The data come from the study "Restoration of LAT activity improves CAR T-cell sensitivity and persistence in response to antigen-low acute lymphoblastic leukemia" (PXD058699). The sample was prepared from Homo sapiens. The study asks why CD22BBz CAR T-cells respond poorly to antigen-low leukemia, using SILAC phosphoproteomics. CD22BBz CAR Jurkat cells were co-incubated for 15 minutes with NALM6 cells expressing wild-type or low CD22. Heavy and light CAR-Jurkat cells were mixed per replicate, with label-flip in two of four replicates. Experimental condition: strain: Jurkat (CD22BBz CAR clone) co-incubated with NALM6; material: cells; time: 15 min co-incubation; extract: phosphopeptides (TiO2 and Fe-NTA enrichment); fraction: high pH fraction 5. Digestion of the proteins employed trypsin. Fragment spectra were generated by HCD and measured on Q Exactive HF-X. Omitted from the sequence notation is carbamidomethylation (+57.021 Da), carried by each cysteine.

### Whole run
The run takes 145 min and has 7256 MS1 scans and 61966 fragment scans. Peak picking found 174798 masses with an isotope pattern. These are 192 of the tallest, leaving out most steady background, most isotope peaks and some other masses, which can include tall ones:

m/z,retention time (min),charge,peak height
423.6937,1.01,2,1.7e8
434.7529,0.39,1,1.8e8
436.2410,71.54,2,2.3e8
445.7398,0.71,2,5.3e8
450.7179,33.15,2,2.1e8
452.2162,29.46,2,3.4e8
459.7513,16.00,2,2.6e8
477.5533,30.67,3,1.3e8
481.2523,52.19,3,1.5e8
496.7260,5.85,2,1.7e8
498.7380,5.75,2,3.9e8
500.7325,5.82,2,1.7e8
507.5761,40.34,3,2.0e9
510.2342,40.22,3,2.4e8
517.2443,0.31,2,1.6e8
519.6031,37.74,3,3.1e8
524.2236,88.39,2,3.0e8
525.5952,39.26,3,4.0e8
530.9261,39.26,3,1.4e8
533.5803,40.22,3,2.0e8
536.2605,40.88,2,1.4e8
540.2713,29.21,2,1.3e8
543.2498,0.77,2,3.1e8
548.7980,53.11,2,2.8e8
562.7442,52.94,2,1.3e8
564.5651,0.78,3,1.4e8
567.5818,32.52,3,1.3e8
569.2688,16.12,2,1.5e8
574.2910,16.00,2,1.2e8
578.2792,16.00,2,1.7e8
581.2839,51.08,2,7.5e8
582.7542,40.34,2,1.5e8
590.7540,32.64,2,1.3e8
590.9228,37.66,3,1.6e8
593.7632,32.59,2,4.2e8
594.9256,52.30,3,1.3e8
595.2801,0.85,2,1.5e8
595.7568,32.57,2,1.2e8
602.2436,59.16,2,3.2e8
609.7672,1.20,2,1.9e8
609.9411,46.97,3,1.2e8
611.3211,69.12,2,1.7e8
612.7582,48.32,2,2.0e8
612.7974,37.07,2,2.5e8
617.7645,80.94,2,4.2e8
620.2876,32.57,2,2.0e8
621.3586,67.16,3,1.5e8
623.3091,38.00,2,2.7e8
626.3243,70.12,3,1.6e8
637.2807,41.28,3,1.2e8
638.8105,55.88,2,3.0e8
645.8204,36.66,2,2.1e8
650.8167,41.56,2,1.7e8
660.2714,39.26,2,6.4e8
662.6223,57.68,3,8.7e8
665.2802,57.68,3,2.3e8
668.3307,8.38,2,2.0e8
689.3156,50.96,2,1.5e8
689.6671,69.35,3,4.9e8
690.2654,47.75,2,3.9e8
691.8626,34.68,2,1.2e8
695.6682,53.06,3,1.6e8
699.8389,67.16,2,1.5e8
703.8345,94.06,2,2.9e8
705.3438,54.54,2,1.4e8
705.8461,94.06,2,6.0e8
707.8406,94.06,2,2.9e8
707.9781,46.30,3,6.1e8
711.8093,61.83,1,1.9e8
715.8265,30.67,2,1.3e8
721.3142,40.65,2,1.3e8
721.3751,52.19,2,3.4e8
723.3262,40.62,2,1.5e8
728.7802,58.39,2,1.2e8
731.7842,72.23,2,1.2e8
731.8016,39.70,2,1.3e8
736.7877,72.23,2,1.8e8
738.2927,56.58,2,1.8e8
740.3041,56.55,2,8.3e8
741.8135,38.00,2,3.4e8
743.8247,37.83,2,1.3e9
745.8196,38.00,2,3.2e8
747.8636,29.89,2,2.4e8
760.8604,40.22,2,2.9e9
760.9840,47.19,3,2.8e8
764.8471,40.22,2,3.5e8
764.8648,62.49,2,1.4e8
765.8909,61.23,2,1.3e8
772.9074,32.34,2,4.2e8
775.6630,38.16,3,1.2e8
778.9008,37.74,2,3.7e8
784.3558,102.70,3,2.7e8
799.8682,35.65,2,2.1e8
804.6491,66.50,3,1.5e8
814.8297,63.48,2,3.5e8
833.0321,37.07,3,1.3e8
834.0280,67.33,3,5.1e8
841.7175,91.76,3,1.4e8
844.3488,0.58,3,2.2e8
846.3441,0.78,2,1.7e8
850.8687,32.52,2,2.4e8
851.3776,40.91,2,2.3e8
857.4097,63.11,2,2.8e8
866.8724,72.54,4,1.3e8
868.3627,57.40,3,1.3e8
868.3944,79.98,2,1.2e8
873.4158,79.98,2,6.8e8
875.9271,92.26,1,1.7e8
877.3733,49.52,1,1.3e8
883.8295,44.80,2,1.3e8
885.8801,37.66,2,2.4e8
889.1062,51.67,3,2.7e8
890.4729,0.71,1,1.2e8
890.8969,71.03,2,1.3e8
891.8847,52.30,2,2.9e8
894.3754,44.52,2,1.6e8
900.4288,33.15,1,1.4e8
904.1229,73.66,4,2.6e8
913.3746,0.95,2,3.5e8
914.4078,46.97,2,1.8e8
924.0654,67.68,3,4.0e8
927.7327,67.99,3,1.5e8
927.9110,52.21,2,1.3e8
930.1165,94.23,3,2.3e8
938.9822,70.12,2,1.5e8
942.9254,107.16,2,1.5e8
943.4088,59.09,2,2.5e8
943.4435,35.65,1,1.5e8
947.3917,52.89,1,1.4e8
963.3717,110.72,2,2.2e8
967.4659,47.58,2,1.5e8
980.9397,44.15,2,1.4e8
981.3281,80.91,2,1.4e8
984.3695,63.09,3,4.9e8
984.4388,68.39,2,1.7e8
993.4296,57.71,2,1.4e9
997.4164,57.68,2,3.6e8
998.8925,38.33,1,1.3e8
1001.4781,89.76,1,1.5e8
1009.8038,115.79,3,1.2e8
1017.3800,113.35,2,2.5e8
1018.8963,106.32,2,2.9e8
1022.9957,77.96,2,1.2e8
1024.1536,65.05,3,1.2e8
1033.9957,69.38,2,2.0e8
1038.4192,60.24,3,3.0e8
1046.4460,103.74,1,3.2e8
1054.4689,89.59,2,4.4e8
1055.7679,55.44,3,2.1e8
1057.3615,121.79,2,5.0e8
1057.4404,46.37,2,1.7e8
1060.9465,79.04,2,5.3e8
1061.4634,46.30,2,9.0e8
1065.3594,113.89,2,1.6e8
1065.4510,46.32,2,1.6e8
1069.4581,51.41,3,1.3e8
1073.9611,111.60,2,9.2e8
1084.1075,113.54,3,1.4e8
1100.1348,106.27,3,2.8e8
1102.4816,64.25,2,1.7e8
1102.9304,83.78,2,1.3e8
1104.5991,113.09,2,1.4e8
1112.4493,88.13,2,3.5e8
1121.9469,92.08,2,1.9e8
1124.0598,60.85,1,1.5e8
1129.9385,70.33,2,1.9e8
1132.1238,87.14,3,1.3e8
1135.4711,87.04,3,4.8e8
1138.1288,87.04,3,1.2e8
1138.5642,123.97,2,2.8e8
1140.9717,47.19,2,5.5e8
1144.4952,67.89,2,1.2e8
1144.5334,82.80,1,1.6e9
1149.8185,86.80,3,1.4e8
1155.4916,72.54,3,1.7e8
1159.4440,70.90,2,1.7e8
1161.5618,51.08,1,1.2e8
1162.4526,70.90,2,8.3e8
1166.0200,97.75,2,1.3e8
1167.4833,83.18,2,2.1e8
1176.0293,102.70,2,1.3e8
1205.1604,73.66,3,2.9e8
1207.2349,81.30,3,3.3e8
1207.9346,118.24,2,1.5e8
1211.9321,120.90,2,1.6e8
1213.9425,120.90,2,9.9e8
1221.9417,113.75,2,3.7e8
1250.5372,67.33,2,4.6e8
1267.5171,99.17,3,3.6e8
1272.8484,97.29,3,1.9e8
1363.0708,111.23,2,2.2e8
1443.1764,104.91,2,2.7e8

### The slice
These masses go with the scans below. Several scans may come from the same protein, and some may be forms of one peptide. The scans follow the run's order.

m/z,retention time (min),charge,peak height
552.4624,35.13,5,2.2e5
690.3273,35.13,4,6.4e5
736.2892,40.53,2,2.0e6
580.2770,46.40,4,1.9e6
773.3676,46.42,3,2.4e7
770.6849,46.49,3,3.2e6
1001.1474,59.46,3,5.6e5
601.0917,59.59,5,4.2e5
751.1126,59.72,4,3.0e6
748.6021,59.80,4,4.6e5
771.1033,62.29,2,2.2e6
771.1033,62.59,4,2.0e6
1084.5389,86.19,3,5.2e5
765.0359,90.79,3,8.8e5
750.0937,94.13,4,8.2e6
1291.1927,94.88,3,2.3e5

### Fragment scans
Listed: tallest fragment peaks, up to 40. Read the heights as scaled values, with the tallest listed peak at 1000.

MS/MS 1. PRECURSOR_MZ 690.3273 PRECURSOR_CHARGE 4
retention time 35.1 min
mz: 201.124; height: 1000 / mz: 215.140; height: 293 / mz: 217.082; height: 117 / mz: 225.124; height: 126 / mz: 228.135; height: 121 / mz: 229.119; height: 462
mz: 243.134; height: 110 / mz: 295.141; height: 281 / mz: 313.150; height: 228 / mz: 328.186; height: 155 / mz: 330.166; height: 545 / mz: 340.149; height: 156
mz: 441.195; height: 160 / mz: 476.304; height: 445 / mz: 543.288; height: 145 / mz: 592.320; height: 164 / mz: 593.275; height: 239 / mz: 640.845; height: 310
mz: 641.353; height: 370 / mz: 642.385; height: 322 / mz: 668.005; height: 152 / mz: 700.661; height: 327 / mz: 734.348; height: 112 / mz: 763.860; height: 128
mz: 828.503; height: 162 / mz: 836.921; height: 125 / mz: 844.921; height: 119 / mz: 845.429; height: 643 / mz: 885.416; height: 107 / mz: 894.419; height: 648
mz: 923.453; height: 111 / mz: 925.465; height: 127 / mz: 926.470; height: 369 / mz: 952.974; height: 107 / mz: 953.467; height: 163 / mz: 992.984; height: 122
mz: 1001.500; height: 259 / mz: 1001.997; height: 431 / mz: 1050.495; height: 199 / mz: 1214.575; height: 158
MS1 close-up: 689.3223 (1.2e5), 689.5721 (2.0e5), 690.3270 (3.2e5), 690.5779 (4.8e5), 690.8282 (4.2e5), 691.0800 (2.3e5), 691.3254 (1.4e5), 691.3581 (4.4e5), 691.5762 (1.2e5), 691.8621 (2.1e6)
Ion assignments:
  476.30 y4
  894.42 y15 2+
  1050.50 y18 2+
  700.66 y18 3+
  734.35 y19 3+
  201.12 b2
  330.17 b3
  845.43 y15-H3PO4 2+
  885.42 y15-H2O 2+
  952.97 y17-H3PO4 2+
  1001.50 y18-H3PO4 2+
  953.47 b9-H2O
  215.14 internal LE-CO
  217.08 internal DT
  225.12 internal LE-H2O
  229.12 internal LD
  243.13 internal LE
  295.14 internal PSQ-H2O
  313.15 internal PSQ
  1002.00 y18-H3PO4 2+ iso1
Peptide matches:
* SLELDTPSQPVNNHHAHSHT[Phospho]PVEK[Label:2H(4)] [low]
* SLELDTPSQPVNNHHAHS[Phospho]HTPVEK[Label:2H(4)] [very low]
Localization is not certain.

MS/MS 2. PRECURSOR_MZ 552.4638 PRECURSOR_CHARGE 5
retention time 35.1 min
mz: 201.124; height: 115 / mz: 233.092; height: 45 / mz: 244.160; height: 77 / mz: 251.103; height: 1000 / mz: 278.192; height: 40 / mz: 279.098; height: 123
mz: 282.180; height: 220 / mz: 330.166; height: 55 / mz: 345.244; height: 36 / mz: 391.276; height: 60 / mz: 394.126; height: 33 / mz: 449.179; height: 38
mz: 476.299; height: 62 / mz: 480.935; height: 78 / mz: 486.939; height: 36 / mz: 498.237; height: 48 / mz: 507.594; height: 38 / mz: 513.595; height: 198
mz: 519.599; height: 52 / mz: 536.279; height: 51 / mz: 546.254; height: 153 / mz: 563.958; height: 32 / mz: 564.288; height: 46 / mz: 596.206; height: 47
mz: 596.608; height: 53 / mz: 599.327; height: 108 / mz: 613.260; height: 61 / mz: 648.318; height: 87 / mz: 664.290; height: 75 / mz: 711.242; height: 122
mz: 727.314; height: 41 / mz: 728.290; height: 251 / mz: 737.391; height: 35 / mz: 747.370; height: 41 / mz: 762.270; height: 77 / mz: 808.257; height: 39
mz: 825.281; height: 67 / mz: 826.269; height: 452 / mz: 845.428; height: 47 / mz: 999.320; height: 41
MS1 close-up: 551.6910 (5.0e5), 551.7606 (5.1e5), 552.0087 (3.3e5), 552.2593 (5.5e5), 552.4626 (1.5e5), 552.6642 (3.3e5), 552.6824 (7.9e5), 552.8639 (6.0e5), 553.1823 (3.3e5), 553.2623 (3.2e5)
Ion assignments:
  476.30 y4
  596.61 y15 3+
  201.12 b2
  330.17 b3
  747.37 y13-H3PO4 2+
  845.43 y15-H3PO4 2+
Peptide matches:
* SLELDTPSQPVNNHHAHSHT[Phospho]PVEK[Label:2H(4)] [low]
* SLELDTPSQPVNNHHAHS[Phospho]HTPVEK[Label:2H(4)] [very low]
Localization is not certain.

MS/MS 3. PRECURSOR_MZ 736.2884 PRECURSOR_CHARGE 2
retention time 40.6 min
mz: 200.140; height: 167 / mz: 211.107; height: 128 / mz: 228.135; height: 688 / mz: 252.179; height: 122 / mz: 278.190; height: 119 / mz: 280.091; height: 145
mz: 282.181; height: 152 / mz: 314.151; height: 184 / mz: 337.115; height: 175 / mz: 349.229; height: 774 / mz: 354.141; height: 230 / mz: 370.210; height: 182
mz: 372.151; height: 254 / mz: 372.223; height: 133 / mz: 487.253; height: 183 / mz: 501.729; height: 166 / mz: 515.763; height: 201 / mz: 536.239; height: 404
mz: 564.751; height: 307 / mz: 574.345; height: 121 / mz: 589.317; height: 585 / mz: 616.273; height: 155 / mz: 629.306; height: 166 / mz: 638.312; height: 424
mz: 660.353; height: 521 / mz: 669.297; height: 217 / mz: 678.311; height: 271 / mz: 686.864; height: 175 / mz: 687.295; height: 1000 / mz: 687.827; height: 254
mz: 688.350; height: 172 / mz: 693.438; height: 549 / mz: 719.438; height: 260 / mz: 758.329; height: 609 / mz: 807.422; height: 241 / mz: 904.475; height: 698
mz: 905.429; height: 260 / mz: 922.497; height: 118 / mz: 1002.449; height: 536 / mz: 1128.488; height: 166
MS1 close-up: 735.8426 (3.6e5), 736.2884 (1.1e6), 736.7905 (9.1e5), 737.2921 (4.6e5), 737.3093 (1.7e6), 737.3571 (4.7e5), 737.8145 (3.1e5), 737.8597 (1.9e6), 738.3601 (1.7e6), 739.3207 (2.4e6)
Ion assignments:
  252.18 y2
  349.23 y3
  687.30 y6
  758.33 y7
  1002.45 y9
  501.73 y9 2+
  589.32 y6-H3PO4
  660.35 y7-H3PO4
  807.42 y8-H3PO4
  904.48 y9-H3PO4
  536.24 y10-H3PO4 2+
  1128.49 y11-H3PO4
  564.75 y11-H3PO4 2+
  372.15 b5-H3PO4
  616.27 b7-H3PO4
Peptide matches:
* TGSGS[Phospho]PFAGNS[Phospho]PAR[Label:13C(6)] [high]

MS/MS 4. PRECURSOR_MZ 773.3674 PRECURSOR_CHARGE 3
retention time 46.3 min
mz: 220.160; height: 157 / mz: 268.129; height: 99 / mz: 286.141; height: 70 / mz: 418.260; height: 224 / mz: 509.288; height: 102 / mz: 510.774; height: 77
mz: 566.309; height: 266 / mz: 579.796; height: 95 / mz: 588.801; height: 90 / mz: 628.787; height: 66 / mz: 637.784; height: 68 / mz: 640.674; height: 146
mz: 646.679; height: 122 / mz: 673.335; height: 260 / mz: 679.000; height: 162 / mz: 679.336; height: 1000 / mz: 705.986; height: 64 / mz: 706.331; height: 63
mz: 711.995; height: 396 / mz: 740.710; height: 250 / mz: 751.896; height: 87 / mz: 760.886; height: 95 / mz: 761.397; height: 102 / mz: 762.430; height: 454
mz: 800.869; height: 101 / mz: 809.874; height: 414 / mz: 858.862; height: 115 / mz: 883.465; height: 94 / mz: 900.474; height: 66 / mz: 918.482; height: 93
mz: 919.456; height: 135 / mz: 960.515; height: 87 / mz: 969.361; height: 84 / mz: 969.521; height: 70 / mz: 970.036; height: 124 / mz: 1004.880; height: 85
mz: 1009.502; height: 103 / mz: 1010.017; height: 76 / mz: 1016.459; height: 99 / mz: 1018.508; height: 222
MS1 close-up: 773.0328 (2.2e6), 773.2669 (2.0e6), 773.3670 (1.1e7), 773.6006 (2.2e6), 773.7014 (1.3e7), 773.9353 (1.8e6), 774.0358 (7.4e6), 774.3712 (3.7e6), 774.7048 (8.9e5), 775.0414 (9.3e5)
Ion assignments:
  509.29 y5
  566.31 y6
  762.43 y8
  1016.46 y10
  858.86 y16 2+
  712.00 y20 3+
  220.16 y2-H2O
  918.48 y10-H3PO4
  809.87 y16-H3PO4 2+
  919.46 y18-H3PO4 2+
  1018.51 y20-H3PO4 2+
  740.71 parent-H3PO4 3+
  268.13 internal PTS-H2O
  286.14 internal PTS
  418.26 internal PTSK[Label:2H(4)]
Peptide matches:
* ALPTSK[Label:2H(4)]PEGS[Phospho]LHSS[Phospho]PVGPSSSK[Label:2H(4)] [medium]
* ALPTSK[Label:2H(4)]PEGS[Phospho]LHS[Phospho]SPVGPSSSK[Label:2H(4)] [very low]
Localization is not certain.

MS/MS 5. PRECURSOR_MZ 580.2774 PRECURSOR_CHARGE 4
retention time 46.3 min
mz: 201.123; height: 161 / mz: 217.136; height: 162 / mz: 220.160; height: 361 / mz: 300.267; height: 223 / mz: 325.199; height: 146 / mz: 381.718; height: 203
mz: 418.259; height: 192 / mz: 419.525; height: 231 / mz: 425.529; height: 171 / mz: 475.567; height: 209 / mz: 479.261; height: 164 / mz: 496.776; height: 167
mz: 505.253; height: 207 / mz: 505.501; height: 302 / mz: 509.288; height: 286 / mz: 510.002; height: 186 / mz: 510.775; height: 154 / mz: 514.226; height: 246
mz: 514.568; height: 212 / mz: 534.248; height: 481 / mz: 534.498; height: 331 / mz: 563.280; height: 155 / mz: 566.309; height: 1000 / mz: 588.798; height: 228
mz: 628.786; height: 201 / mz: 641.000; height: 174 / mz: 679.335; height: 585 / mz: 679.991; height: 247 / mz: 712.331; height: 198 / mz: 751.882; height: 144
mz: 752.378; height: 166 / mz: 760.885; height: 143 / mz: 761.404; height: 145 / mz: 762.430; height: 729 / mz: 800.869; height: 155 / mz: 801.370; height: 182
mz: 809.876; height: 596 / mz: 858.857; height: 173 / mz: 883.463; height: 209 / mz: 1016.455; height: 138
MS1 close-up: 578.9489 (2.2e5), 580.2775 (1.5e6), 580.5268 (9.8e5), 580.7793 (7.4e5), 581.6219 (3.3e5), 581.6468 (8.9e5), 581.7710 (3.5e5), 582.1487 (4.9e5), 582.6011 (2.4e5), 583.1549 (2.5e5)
Ion assignments:
  325.20 y3
  509.29 y5
  566.31 y6
  762.43 y8
  381.72 y8 2+
  1016.46 y10
  858.86 y16 2+
  534.25 y20 4+
  220.16 y2-H2O
  809.88 y16-H3PO4 2+
  418.26 internal PTSK[Label:2H(4)]
  534.50 y20 4+ iso1
Peptide matches:
* ALPTSK[Label:2H(4)]PEGS[Phospho]LHSS[Phospho]PVGPSSSK[Label:2H(4)] [medium]
* ALPTSK[Label:2H(4)]PEGS[Phospho]LHS[Phospho]SPVGPSSSK[Label:2H(4)] [very low]
* ALPTSK[Label:2H(4)]PEGSLHS[Phospho]S[Phospho]PVGPSSSK[Label:2H(4)] [very low]
Localization is not certain.

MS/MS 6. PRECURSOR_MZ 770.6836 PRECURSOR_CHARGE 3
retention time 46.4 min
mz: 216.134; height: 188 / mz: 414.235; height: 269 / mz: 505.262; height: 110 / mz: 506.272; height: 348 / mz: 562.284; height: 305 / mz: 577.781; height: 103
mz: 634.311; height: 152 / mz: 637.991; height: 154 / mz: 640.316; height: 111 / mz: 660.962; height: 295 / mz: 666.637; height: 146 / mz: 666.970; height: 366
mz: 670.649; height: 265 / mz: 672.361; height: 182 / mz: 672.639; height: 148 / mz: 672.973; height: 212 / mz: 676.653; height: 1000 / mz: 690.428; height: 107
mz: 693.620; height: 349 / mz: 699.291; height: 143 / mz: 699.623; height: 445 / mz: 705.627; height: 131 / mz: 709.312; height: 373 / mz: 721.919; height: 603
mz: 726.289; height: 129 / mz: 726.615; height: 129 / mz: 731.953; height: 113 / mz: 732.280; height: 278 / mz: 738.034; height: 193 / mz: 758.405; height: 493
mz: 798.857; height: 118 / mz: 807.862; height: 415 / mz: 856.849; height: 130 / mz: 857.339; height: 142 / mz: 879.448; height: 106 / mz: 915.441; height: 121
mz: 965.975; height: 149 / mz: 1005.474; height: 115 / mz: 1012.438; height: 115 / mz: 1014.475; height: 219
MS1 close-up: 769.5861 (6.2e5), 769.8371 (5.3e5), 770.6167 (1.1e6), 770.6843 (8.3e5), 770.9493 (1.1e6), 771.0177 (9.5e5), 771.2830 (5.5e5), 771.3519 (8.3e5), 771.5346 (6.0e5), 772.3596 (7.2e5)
Ion assignments:
  505.26 y5
  562.28 y6
  758.41 y8
  1012.44 y10
  856.85 y16 2+
  709.31 y20 3+
  216.13 y2-H2O
  807.86 y16-H3PO4 2+
  1014.48 y20-H3PO4 2+
  738.03 parent-H3PO4 3+
  414.24 internal PTSK
Peptide matches:
* ALPTSKPEGS[Phospho]LHSS[Phospho]PVGPSSSK [low]
* ALPTSKPEGSLHS[Phospho]S[Phospho]PVGPSSSK [very low]
* ALPTSKPEGS[Phospho]LHS[Phospho]SPVGPSSSK [very low]
Localization is not certain.

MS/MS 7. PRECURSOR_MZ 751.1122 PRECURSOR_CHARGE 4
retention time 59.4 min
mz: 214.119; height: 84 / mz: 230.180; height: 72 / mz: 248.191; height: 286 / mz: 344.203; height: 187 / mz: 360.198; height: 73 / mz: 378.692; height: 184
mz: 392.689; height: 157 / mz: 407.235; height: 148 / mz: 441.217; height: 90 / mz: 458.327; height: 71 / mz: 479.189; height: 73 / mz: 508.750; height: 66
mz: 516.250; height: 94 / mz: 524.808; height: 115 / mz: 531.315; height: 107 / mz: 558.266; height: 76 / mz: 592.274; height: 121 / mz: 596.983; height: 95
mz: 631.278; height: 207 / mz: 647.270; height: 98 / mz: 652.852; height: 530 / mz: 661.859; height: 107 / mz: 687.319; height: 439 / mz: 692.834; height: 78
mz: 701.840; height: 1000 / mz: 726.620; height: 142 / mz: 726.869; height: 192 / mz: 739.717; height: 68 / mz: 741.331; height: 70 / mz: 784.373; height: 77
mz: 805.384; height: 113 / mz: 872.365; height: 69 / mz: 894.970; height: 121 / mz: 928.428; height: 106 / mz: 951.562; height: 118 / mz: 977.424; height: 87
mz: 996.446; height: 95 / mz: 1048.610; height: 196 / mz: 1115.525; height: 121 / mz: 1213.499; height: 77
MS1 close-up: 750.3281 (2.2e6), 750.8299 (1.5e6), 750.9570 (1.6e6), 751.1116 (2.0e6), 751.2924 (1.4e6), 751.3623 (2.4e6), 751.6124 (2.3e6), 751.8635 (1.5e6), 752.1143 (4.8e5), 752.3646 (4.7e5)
Ion assignments:
  248.19 y2
  458.33 y4
  951.56 y9
  1048.61 y10
  524.81 y10 2+
  894.97 y16 2+
  596.98 y16 3+
  739.72 y20 3+
  1213.50 b9
  977.42 b15 2+
  230.18 y2-H2O
  661.86 y12-NH3 2+
  687.32 b5-H3PO4
  784.37 b6-H3PO4
  392.69 b6-H3PO4 2+
  441.22 b7-H3PO4 2+
  1115.53 b9-H3PO4
  558.27 b9-H3PO4 2+
  647.27 b10-NH3 2+
  928.43 b15-H3PO4 2+
  726.62 parent-H3PO4 4+
  741.33 internal PSHQQY
  726.87 parent-H3PO4 4+ iso1
Peptide matches:
* YR[Label:13C(6)]EYS[Phospho]PPYAPSHQQYPPSHATPLPK[Label:2H(4)] [fairly high]

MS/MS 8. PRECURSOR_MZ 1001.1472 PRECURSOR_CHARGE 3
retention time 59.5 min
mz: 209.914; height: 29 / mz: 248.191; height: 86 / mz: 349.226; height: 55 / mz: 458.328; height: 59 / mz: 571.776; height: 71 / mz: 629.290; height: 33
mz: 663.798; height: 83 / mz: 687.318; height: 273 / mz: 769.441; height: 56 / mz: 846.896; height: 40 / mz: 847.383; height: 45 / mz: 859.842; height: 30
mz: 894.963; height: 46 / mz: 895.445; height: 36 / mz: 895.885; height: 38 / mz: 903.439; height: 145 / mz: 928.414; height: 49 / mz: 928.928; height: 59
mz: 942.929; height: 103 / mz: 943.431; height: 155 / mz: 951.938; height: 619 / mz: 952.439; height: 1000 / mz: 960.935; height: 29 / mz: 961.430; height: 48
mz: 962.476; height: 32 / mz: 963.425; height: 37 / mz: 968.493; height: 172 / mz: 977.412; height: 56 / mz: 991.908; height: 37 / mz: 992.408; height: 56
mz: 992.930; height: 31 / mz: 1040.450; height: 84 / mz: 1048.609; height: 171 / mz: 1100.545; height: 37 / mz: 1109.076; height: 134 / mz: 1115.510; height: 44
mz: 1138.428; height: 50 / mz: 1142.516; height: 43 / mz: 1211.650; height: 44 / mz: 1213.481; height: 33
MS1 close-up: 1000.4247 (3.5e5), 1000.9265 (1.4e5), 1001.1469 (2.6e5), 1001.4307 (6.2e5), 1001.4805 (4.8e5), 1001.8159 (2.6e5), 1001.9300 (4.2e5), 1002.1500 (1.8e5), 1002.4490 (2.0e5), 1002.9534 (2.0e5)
The same neutral mass as scan 7, at another charge and at about the same time. Shared peaks include that scan's b9, b15 2+, y2, y4, y10 and y16 2+.
Ion assignments:
  248.19 y2
  458.33 y4
  1048.61 y10
  1211.65 y11
  894.96 y16 2+
  1109.08 y20 2+
  1213.48 b9
  895.89 b14 2+
  977.41 b15 2+
  1100.55 y20-NH3 2+
  687.32 b5-H3PO4
  1115.51 b9-H3PO4
  846.90 b14-H3PO4 2+
  928.41 b15-H3PO4 2+
  968.49 parent-H3PO4 3+
Peptide matches:
* YR[Label:13C(6)]EYS[Phospho]PPYAPSHQQYPPSHATPLPK[Label:2H(4)] [fairly high]

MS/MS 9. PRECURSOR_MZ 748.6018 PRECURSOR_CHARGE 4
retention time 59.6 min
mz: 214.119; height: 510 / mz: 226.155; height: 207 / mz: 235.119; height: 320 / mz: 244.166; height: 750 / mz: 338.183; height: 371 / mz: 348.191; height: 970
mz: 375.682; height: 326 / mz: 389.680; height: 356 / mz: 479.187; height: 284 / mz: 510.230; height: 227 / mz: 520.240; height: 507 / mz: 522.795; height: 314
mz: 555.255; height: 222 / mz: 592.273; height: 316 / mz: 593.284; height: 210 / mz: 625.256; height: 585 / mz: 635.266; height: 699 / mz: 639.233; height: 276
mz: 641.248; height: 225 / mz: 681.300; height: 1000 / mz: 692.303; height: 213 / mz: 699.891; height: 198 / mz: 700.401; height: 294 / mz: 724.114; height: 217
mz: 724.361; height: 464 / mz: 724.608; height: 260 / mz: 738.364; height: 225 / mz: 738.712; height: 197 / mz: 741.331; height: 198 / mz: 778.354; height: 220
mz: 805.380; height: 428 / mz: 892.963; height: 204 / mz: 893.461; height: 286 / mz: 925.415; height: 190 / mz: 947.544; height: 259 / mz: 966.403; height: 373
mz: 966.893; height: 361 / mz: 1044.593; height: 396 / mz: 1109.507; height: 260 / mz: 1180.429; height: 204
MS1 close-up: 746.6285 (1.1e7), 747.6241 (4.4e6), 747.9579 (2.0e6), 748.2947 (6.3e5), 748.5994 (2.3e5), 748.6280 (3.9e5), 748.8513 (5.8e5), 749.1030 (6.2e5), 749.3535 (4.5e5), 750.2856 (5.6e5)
Ion assignments:
  244.17 y2
  947.54 y9
  1044.59 y10
  522.80 y10 2+
  892.96 y16 2+
  738.36 y20 3+
  226.16 y2-H2O
  681.30 b5-H3PO4
  778.35 b6-H3PO4
  389.68 b6-H3PO4 2+
  1109.51 b9-H3PO4
  555.26 b9-H3PO4 2+
  925.42 b15-H3PO4 2+
  724.11 parent-H3PO4 4+
  741.33 internal PSHQQY
  724.36 parent-H3PO4 4+ iso1
  724.61 parent-H3PO4 4+ iso2
  893.46 y16 2+ iso1
Peptide matches:
* YREYS[Phospho]PPYAPSHQQYPPSHATPLPK [fairly high]

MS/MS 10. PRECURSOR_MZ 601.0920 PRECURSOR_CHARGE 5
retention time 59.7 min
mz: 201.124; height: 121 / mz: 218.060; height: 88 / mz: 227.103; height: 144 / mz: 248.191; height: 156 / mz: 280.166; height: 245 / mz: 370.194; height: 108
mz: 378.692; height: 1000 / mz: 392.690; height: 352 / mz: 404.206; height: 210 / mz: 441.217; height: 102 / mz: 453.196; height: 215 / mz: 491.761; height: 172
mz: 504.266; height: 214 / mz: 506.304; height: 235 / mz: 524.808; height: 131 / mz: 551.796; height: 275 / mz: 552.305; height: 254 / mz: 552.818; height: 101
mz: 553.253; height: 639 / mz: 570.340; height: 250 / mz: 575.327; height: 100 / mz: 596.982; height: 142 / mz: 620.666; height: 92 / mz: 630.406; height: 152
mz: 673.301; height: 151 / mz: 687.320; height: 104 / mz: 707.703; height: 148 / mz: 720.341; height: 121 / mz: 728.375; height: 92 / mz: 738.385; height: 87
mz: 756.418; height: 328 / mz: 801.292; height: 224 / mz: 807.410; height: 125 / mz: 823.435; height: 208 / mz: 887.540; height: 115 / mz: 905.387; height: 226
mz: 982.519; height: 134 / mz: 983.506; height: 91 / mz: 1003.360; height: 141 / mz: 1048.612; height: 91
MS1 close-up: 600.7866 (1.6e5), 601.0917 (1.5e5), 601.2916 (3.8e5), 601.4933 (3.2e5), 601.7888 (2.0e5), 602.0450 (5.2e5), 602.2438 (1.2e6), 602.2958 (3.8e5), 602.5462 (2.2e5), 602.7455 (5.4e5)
Ion assignments: no ion series assigned
Peptide matches: no confident match

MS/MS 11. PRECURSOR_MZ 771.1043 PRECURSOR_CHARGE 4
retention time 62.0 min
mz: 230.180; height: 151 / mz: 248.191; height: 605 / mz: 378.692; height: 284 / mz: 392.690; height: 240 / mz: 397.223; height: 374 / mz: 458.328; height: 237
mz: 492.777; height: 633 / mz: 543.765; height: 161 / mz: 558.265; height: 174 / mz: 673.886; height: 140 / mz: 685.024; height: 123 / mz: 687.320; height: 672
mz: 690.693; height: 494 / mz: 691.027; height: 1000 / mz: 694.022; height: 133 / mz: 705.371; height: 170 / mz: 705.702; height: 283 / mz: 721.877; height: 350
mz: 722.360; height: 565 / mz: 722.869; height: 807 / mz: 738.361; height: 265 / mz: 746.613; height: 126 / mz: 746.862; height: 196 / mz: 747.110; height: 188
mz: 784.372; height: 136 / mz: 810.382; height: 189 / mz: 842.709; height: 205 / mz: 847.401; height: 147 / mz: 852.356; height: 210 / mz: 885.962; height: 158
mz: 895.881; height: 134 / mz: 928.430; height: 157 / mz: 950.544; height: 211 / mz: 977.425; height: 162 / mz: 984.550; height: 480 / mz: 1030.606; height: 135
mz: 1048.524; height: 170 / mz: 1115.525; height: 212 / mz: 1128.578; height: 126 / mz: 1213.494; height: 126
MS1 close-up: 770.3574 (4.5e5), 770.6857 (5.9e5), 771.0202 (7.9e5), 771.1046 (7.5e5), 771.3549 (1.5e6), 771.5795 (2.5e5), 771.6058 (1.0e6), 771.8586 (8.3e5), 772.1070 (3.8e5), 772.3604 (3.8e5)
Against scan 8, this peptide measures about 79.97 Da heavier. Recurring here: that scan's b9, b14 2+, b15 2+, y2 and y4. Shifted by that mass: that scan's y10 to 1128.58.
Ion assignments:
  248.19 y2
  458.33 y4
  1128.58 y10
  1213.49 b9
  895.88 b14 2+
  977.43 b15 2+
  230.18 y2-H2O
  1030.61 y10-H3PO4
  885.96 y16-H3PO4 2+
  687.32 b5-H3PO4
  784.37 b6-H3PO4
  392.69 b6-H3PO4 2+
  1115.53 b9-H3PO4
  558.27 b9-H3PO4 2+
  928.43 b15-H3PO4 2+
  746.61 parent-H3PO4 4+
  746.86 parent-H3PO4 4+ iso1
  747.11 parent-H3PO4 4+ iso2
Peptide matches:
* YR[Label:13C(6)]EYS[Phospho]PPYAPSHQQYPPSHAT[Phospho]PLPK[Label:2H(4)] [medium]
* YR[Label:13C(6)]EYS[Phospho]PPYAPSHQQYPPS[Phospho]HATPLPK[Label:2H(4)] [very low]
Localization is not certain.

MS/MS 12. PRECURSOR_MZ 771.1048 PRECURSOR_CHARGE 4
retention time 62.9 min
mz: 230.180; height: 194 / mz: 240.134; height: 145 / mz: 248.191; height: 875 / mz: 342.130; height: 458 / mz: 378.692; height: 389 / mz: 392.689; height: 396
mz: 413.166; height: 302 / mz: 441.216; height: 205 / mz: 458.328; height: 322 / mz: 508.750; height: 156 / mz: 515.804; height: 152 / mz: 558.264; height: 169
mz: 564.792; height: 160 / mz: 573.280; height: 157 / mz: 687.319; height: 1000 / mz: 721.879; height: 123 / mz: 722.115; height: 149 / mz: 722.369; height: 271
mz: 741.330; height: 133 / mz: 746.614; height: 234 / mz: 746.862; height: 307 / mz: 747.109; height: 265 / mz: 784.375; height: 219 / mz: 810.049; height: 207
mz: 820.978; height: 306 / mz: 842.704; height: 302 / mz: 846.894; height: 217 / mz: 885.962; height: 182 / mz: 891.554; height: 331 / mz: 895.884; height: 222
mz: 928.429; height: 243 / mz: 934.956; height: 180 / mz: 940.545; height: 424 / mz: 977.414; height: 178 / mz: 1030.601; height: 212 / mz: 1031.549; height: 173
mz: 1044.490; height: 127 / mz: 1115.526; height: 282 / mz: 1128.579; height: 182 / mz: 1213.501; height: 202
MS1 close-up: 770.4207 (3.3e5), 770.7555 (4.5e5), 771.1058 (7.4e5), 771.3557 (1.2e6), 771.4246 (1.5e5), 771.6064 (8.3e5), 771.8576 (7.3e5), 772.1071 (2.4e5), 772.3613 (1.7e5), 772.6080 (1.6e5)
Relative to scan 8, this peptide measures about 79.97 Da heavier. Shared peaks include that scan's b9, b14 2+, b15 2+, y2 and y4. Moved by the same mass, divided by the ion's charge: that scan's y10 to 1128.58, y16 2+ to 934.96.
Ion assignments:
  248.19 y2
  458.33 y4
  1128.58 y10
  564.79 y10 2+
  934.96 y16 2+
  1213.50 b9
  895.88 b14 2+
  977.41 b15 2+
  230.18 y2-H2O
  1030.60 y10-H3PO4
  515.80 y10-H3PO4 2+
  885.96 y16-H3PO4 2+
  687.32 b5-H3PO4
  784.38 b6-H3PO4
  392.69 b6-H3PO4 2+
  441.22 b7-H3PO4 2+
  1044.49 b8-H3PO4
  1115.53 b9-H3PO4
  558.26 b9-H3PO4 2+
  846.89 b14-H3PO4 2+
  928.43 b15-H3PO4 2+
  746.61 parent-H3PO4 4+
  741.33 internal PSHQQY
  746.86 parent-H3PO4 4+ iso1
  747.11 parent-H3PO4 4+ iso2
Peptide matches:
* YR[Label:13C(6)]EYS[Phospho]PPYAPSHQQYPPSHAT[Phospho]PLPK[Label:2H(4)] [medium]
* YR[Label:13C(6)]EYS[Phospho]PPYAPSHQQYPPS[Phospho]HATPLPK[Label:2H(4)] [very low]
Localization is not certain.

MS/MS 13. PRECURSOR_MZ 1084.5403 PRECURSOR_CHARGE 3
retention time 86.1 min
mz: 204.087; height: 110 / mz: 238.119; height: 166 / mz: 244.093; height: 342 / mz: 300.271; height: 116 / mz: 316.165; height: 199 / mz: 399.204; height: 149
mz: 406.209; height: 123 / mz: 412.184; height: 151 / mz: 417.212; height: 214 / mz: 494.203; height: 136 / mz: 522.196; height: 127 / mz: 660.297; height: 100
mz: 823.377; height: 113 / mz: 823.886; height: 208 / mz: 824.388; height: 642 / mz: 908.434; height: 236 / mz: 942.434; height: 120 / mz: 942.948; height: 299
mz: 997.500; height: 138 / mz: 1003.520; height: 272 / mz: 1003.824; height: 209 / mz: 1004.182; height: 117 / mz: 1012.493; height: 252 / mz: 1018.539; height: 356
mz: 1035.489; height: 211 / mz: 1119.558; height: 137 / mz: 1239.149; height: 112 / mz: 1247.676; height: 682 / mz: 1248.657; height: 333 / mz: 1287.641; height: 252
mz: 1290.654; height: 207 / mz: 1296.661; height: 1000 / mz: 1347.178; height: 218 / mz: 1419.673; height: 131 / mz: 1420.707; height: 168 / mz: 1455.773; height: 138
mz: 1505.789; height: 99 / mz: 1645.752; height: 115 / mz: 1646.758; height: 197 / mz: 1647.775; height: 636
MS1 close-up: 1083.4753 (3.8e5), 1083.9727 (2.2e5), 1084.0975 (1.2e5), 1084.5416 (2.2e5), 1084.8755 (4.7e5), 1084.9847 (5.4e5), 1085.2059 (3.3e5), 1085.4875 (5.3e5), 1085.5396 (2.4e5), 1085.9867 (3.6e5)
Ion assignments:
  1018.54 y10
  1012.49 y19 2+
  1119.56 y21 2+
  1296.66 y25 2+
  1347.18 y26 2+
  1420.71 y27 2+
  244.09 b2
  412.18 b4
  660.30 b6
  1247.68 y25-H3PO4 2+
  1287.64 y25-H2O 2+
  1455.77 y29-H3PO4 2+
  316.17 internal PAF
  417.21 internal PAFT
Peptide matches:
* DQPAFTPSGILTPHALGSR[Label:13C(6)]NS[Phospho]PGSQVASNPR[Label:13C(6)] [low]
* DQPAFTPSGILTPHALGS[Phospho]R[Label:13C(6)]NSPGSQVASNPR[Label:13C(6)] [very low]
Localization is not certain.

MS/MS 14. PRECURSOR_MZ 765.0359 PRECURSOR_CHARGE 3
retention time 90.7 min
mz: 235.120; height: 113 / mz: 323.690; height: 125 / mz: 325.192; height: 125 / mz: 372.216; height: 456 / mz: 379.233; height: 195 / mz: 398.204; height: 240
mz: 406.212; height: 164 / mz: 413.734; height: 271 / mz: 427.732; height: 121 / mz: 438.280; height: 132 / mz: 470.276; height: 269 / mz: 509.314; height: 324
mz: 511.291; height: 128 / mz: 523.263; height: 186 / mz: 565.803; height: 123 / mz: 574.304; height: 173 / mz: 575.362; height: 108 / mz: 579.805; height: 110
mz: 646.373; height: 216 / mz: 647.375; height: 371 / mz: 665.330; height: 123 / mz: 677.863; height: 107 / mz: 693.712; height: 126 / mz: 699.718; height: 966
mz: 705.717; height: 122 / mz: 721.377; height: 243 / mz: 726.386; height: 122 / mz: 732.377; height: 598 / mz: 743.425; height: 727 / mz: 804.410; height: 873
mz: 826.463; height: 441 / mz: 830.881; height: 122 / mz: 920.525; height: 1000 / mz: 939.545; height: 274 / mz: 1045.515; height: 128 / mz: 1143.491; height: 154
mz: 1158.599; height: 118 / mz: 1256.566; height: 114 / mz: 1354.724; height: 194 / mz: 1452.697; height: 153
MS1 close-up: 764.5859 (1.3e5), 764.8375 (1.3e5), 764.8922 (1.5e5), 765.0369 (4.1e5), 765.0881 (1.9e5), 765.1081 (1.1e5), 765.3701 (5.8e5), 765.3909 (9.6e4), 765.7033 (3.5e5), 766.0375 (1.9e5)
Ion assignments:
  325.19 y3
  438.28 y4
  509.31 y5
  646.37 y6
  323.69 y6 2+
  743.43 y7
  372.22 y7 2+
  406.21 b3
  574.30 b5
  721.38 b6
  1143.49 b10
  1256.57 b11
  826.46 y8-H3PO4
  413.73 y8-H3PO4 2+
  939.55 y9-H3PO4
  470.28 y9-H3PO4 2+
  647.38 y13-H3PO4 2+
  804.41 b7-H3PO4
  1045.52 b10-H3PO4
  523.26 b10-H3PO4 2+
  1158.60 b11-H3PO4
  579.81 b11-H3PO4 2+
  1452.70 b13-H3PO4
  732.38 parent-H3PO4 3+
  235.12 internal PH
Peptide matches:
* R[Label:13C(6)]DQPAFT[Phospho]PSGILT[Phospho]PHALGSR[Label:13C(6)] [high]

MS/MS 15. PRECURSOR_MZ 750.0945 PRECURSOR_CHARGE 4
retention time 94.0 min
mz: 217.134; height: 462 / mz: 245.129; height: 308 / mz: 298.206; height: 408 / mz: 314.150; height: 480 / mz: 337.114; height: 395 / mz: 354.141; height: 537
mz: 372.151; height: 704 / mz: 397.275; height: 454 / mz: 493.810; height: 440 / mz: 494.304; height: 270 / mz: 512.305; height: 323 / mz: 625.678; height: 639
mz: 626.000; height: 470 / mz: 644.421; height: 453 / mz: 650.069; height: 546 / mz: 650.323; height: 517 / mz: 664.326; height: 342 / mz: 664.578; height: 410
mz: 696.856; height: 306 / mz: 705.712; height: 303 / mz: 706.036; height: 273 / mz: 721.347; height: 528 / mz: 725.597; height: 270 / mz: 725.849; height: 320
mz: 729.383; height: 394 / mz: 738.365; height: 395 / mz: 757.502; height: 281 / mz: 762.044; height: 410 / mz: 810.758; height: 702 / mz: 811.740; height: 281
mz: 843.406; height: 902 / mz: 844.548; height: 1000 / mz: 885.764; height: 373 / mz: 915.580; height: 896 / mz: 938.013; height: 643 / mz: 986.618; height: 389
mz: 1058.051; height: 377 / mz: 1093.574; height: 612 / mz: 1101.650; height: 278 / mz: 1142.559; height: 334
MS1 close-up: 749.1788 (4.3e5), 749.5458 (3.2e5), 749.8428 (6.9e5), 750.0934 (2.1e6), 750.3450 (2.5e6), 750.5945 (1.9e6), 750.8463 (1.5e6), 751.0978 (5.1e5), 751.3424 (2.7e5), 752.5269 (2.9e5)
Ion assignments:
  298.21 y2
  397.28 y3
  512.31 y4
  644.42 y5
  757.50 y6
  844.55 y7
  915.58 y8
  986.62 y9
  493.81 y9 2+
  1101.65 y10
  938.01 y17 2+
  625.68 y17 3+
  738.37 y20 3+
  1142.56 y21 2+
  762.04 y21 3+
  843.41 y23 3+
  1058.05 y20-H3PO4 2+
  1093.57 y21-H3PO4 2+
  372.15 b5-H3PO4
  725.60 parent-H3PO4 4+
  217.13 internal PF-CO
  245.13 internal PF
  725.85 parent-H3PO4 4+ iso1
Peptide matches:
* TGSGS[Phospho]PFAGNS[Phospho]PAR[Label:13C(6)]EGEQDAASLK[Label:2H(4)]DVFK[Label:2H(4)] [medium]
* TGS[Phospho]GSPFAGNS[Phospho]PAR[Label:13C(6)]EGEQDAASLK[Label:2H(4)]DVFK[Label:2H(4)] [very low]
* T[Phospho]GSGSPFAGNS[Phospho]PAR[Label:13C(6)]EGEQDAASLK[Label:2H(4)]DVFK[Label:2H(4)] [very low]
Localization is not certain.

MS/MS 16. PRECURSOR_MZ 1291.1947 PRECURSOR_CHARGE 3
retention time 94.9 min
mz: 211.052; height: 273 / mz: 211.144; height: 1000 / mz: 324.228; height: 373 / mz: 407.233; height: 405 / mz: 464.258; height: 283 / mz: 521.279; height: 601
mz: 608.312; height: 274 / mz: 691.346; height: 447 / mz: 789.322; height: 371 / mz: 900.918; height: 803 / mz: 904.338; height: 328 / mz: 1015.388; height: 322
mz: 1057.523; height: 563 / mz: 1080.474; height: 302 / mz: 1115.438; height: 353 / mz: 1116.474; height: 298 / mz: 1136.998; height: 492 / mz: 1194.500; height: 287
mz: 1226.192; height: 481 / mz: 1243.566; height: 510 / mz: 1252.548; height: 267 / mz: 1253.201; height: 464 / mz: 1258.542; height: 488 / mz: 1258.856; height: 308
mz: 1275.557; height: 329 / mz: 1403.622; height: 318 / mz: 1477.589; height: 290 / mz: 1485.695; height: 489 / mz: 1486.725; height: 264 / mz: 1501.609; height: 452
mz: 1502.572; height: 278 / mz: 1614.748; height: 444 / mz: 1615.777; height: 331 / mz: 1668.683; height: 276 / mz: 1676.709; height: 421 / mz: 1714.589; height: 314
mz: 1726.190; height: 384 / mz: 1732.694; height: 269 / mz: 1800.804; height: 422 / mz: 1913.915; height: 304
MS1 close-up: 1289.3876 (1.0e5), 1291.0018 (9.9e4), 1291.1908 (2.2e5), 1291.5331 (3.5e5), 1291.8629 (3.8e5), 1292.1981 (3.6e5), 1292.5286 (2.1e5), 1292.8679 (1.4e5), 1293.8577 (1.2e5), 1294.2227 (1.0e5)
Ion assignments:
  407.23 y3
  464.26 y4
  521.28 y5
  608.31 y6
  789.32 y7
  904.34 y8
  1714.59 y15
  211.14 b2
  324.23 b3
  1057.52 b9
  1243.57 b11
  1485.70 b13
  1614.75 b14
  1800.80 b16
  900.92 b16 2+
  1913.92 b17
  1137.00 b20 2+
  691.35 y7-H3PO4
  1015.39 y9-NH3
  1115.44 y10-H3PO4
  1501.61 y14-H3PO4
  1732.69 b32-H3PO4 2+
  1258.54 parent-H3PO4 3+
Peptide matches:
* LPLPDDR[Label:13C(6)]EDGELEEGELEDDGAEET[Phospho]QDT[Phospho]SGGPER[Label:13C(6)] [medium]
* LPLPDDR[Label:13C(6)]EDGELEEGELEDDGAEET[Phospho]QDTS[Phospho]GGPER[Label:13C(6)] [very low]
Localization is not certain.

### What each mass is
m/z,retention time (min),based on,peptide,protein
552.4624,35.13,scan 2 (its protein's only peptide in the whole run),SLELDTPSQPVNNHHAHSHT[Phospho]PVEK[Label:2H(4)] (only a guess),"ING3, if the peptide is right (rests on one peptide)"
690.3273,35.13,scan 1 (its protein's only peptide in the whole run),SLELDTPSQPVNNHHAHSHT[Phospho]PVEK[Label:2H(4)] (site uncertain),ING3 (rests on one peptide)
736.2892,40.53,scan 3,TGSGS[Phospho]PFAGNS[Phospho]PAR[Label:13C(6)],ZC3H4
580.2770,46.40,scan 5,ALPTSK[Label:2H(4)]PEGS[Phospho]LHSS[Phospho]PVGPSSSK[Label:2H(4)] (site uncertain),ZC3H4
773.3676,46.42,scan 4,ALPTSK[Label:2H(4)]PEGS[Phospho]LHSS[Phospho]PVGPSSSK[Label:2H(4)] (site uncertain),ZC3H4
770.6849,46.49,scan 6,ALPTSKPEGS[Phospho]LHSS[Phospho]PVGPSSSK (site uncertain),ZC3H4
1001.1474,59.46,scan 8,YR[Label:13C(6)]EYS[Phospho]PPYAPSHQQYPPSHATPLPK[Label:2H(4)],ZC3H4
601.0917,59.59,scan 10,unknown,-
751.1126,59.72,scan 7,YR[Label:13C(6)]EYS[Phospho]PPYAPSHQQYPPSHATPLPK[Label:2H(4)],ZC3H4
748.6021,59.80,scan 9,YREYS[Phospho]PPYAPSHQQYPPSHATPLPK,ZC3H4
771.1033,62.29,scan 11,YR[Label:13C(6)]EYS[Phospho]PPYAPSHQQYPPSHAT[Phospho]PLPK[Label:2H(4)] (site uncertain),ZC3H4
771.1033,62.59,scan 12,YR[Label:13C(6)]EYS[Phospho]PPYAPSHQQYPPSHAT[Phospho]PLPK[Label:2H(4)] (site uncertain),ZC3H4
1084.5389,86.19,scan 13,DQPAFTPSGILTPHALGSR[Label:13C(6)]NS[Phospho]PGSQVASNPR[Label:13C(6)] (only a guess),"XRN2, if the peptide is right"
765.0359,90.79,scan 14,R[Label:13C(6)]DQPAFT[Phospho]PSGILT[Phospho]PHALGSR[Label:13C(6)],XRN2
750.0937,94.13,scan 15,TGSGS[Phospho]PFAGNS[Phospho]PAR[Label:13C(6)]EGEQDAASLK[Label:2H(4)]DVFK[Label:2H(4)] (site uncertain),ZC3H4
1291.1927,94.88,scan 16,LPLPDDR[Label:13C(6)]EDGELEEGELEDDGAEET[Phospho]QDT[Phospho]SGGPER[Label:13C(6)] (site uncertain),ZC3H4

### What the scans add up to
- Scans 3, 4, 5, 6, 7, 8, 9, 11, 12, 15 and 16: 5 peptides of Zinc finger CCCH domain-containing protein 4 (ZC3H4, Q9UPT8). These scans cover residues 48-81, 155-179, 895-916 and 1265-1292 of its 1303 residues.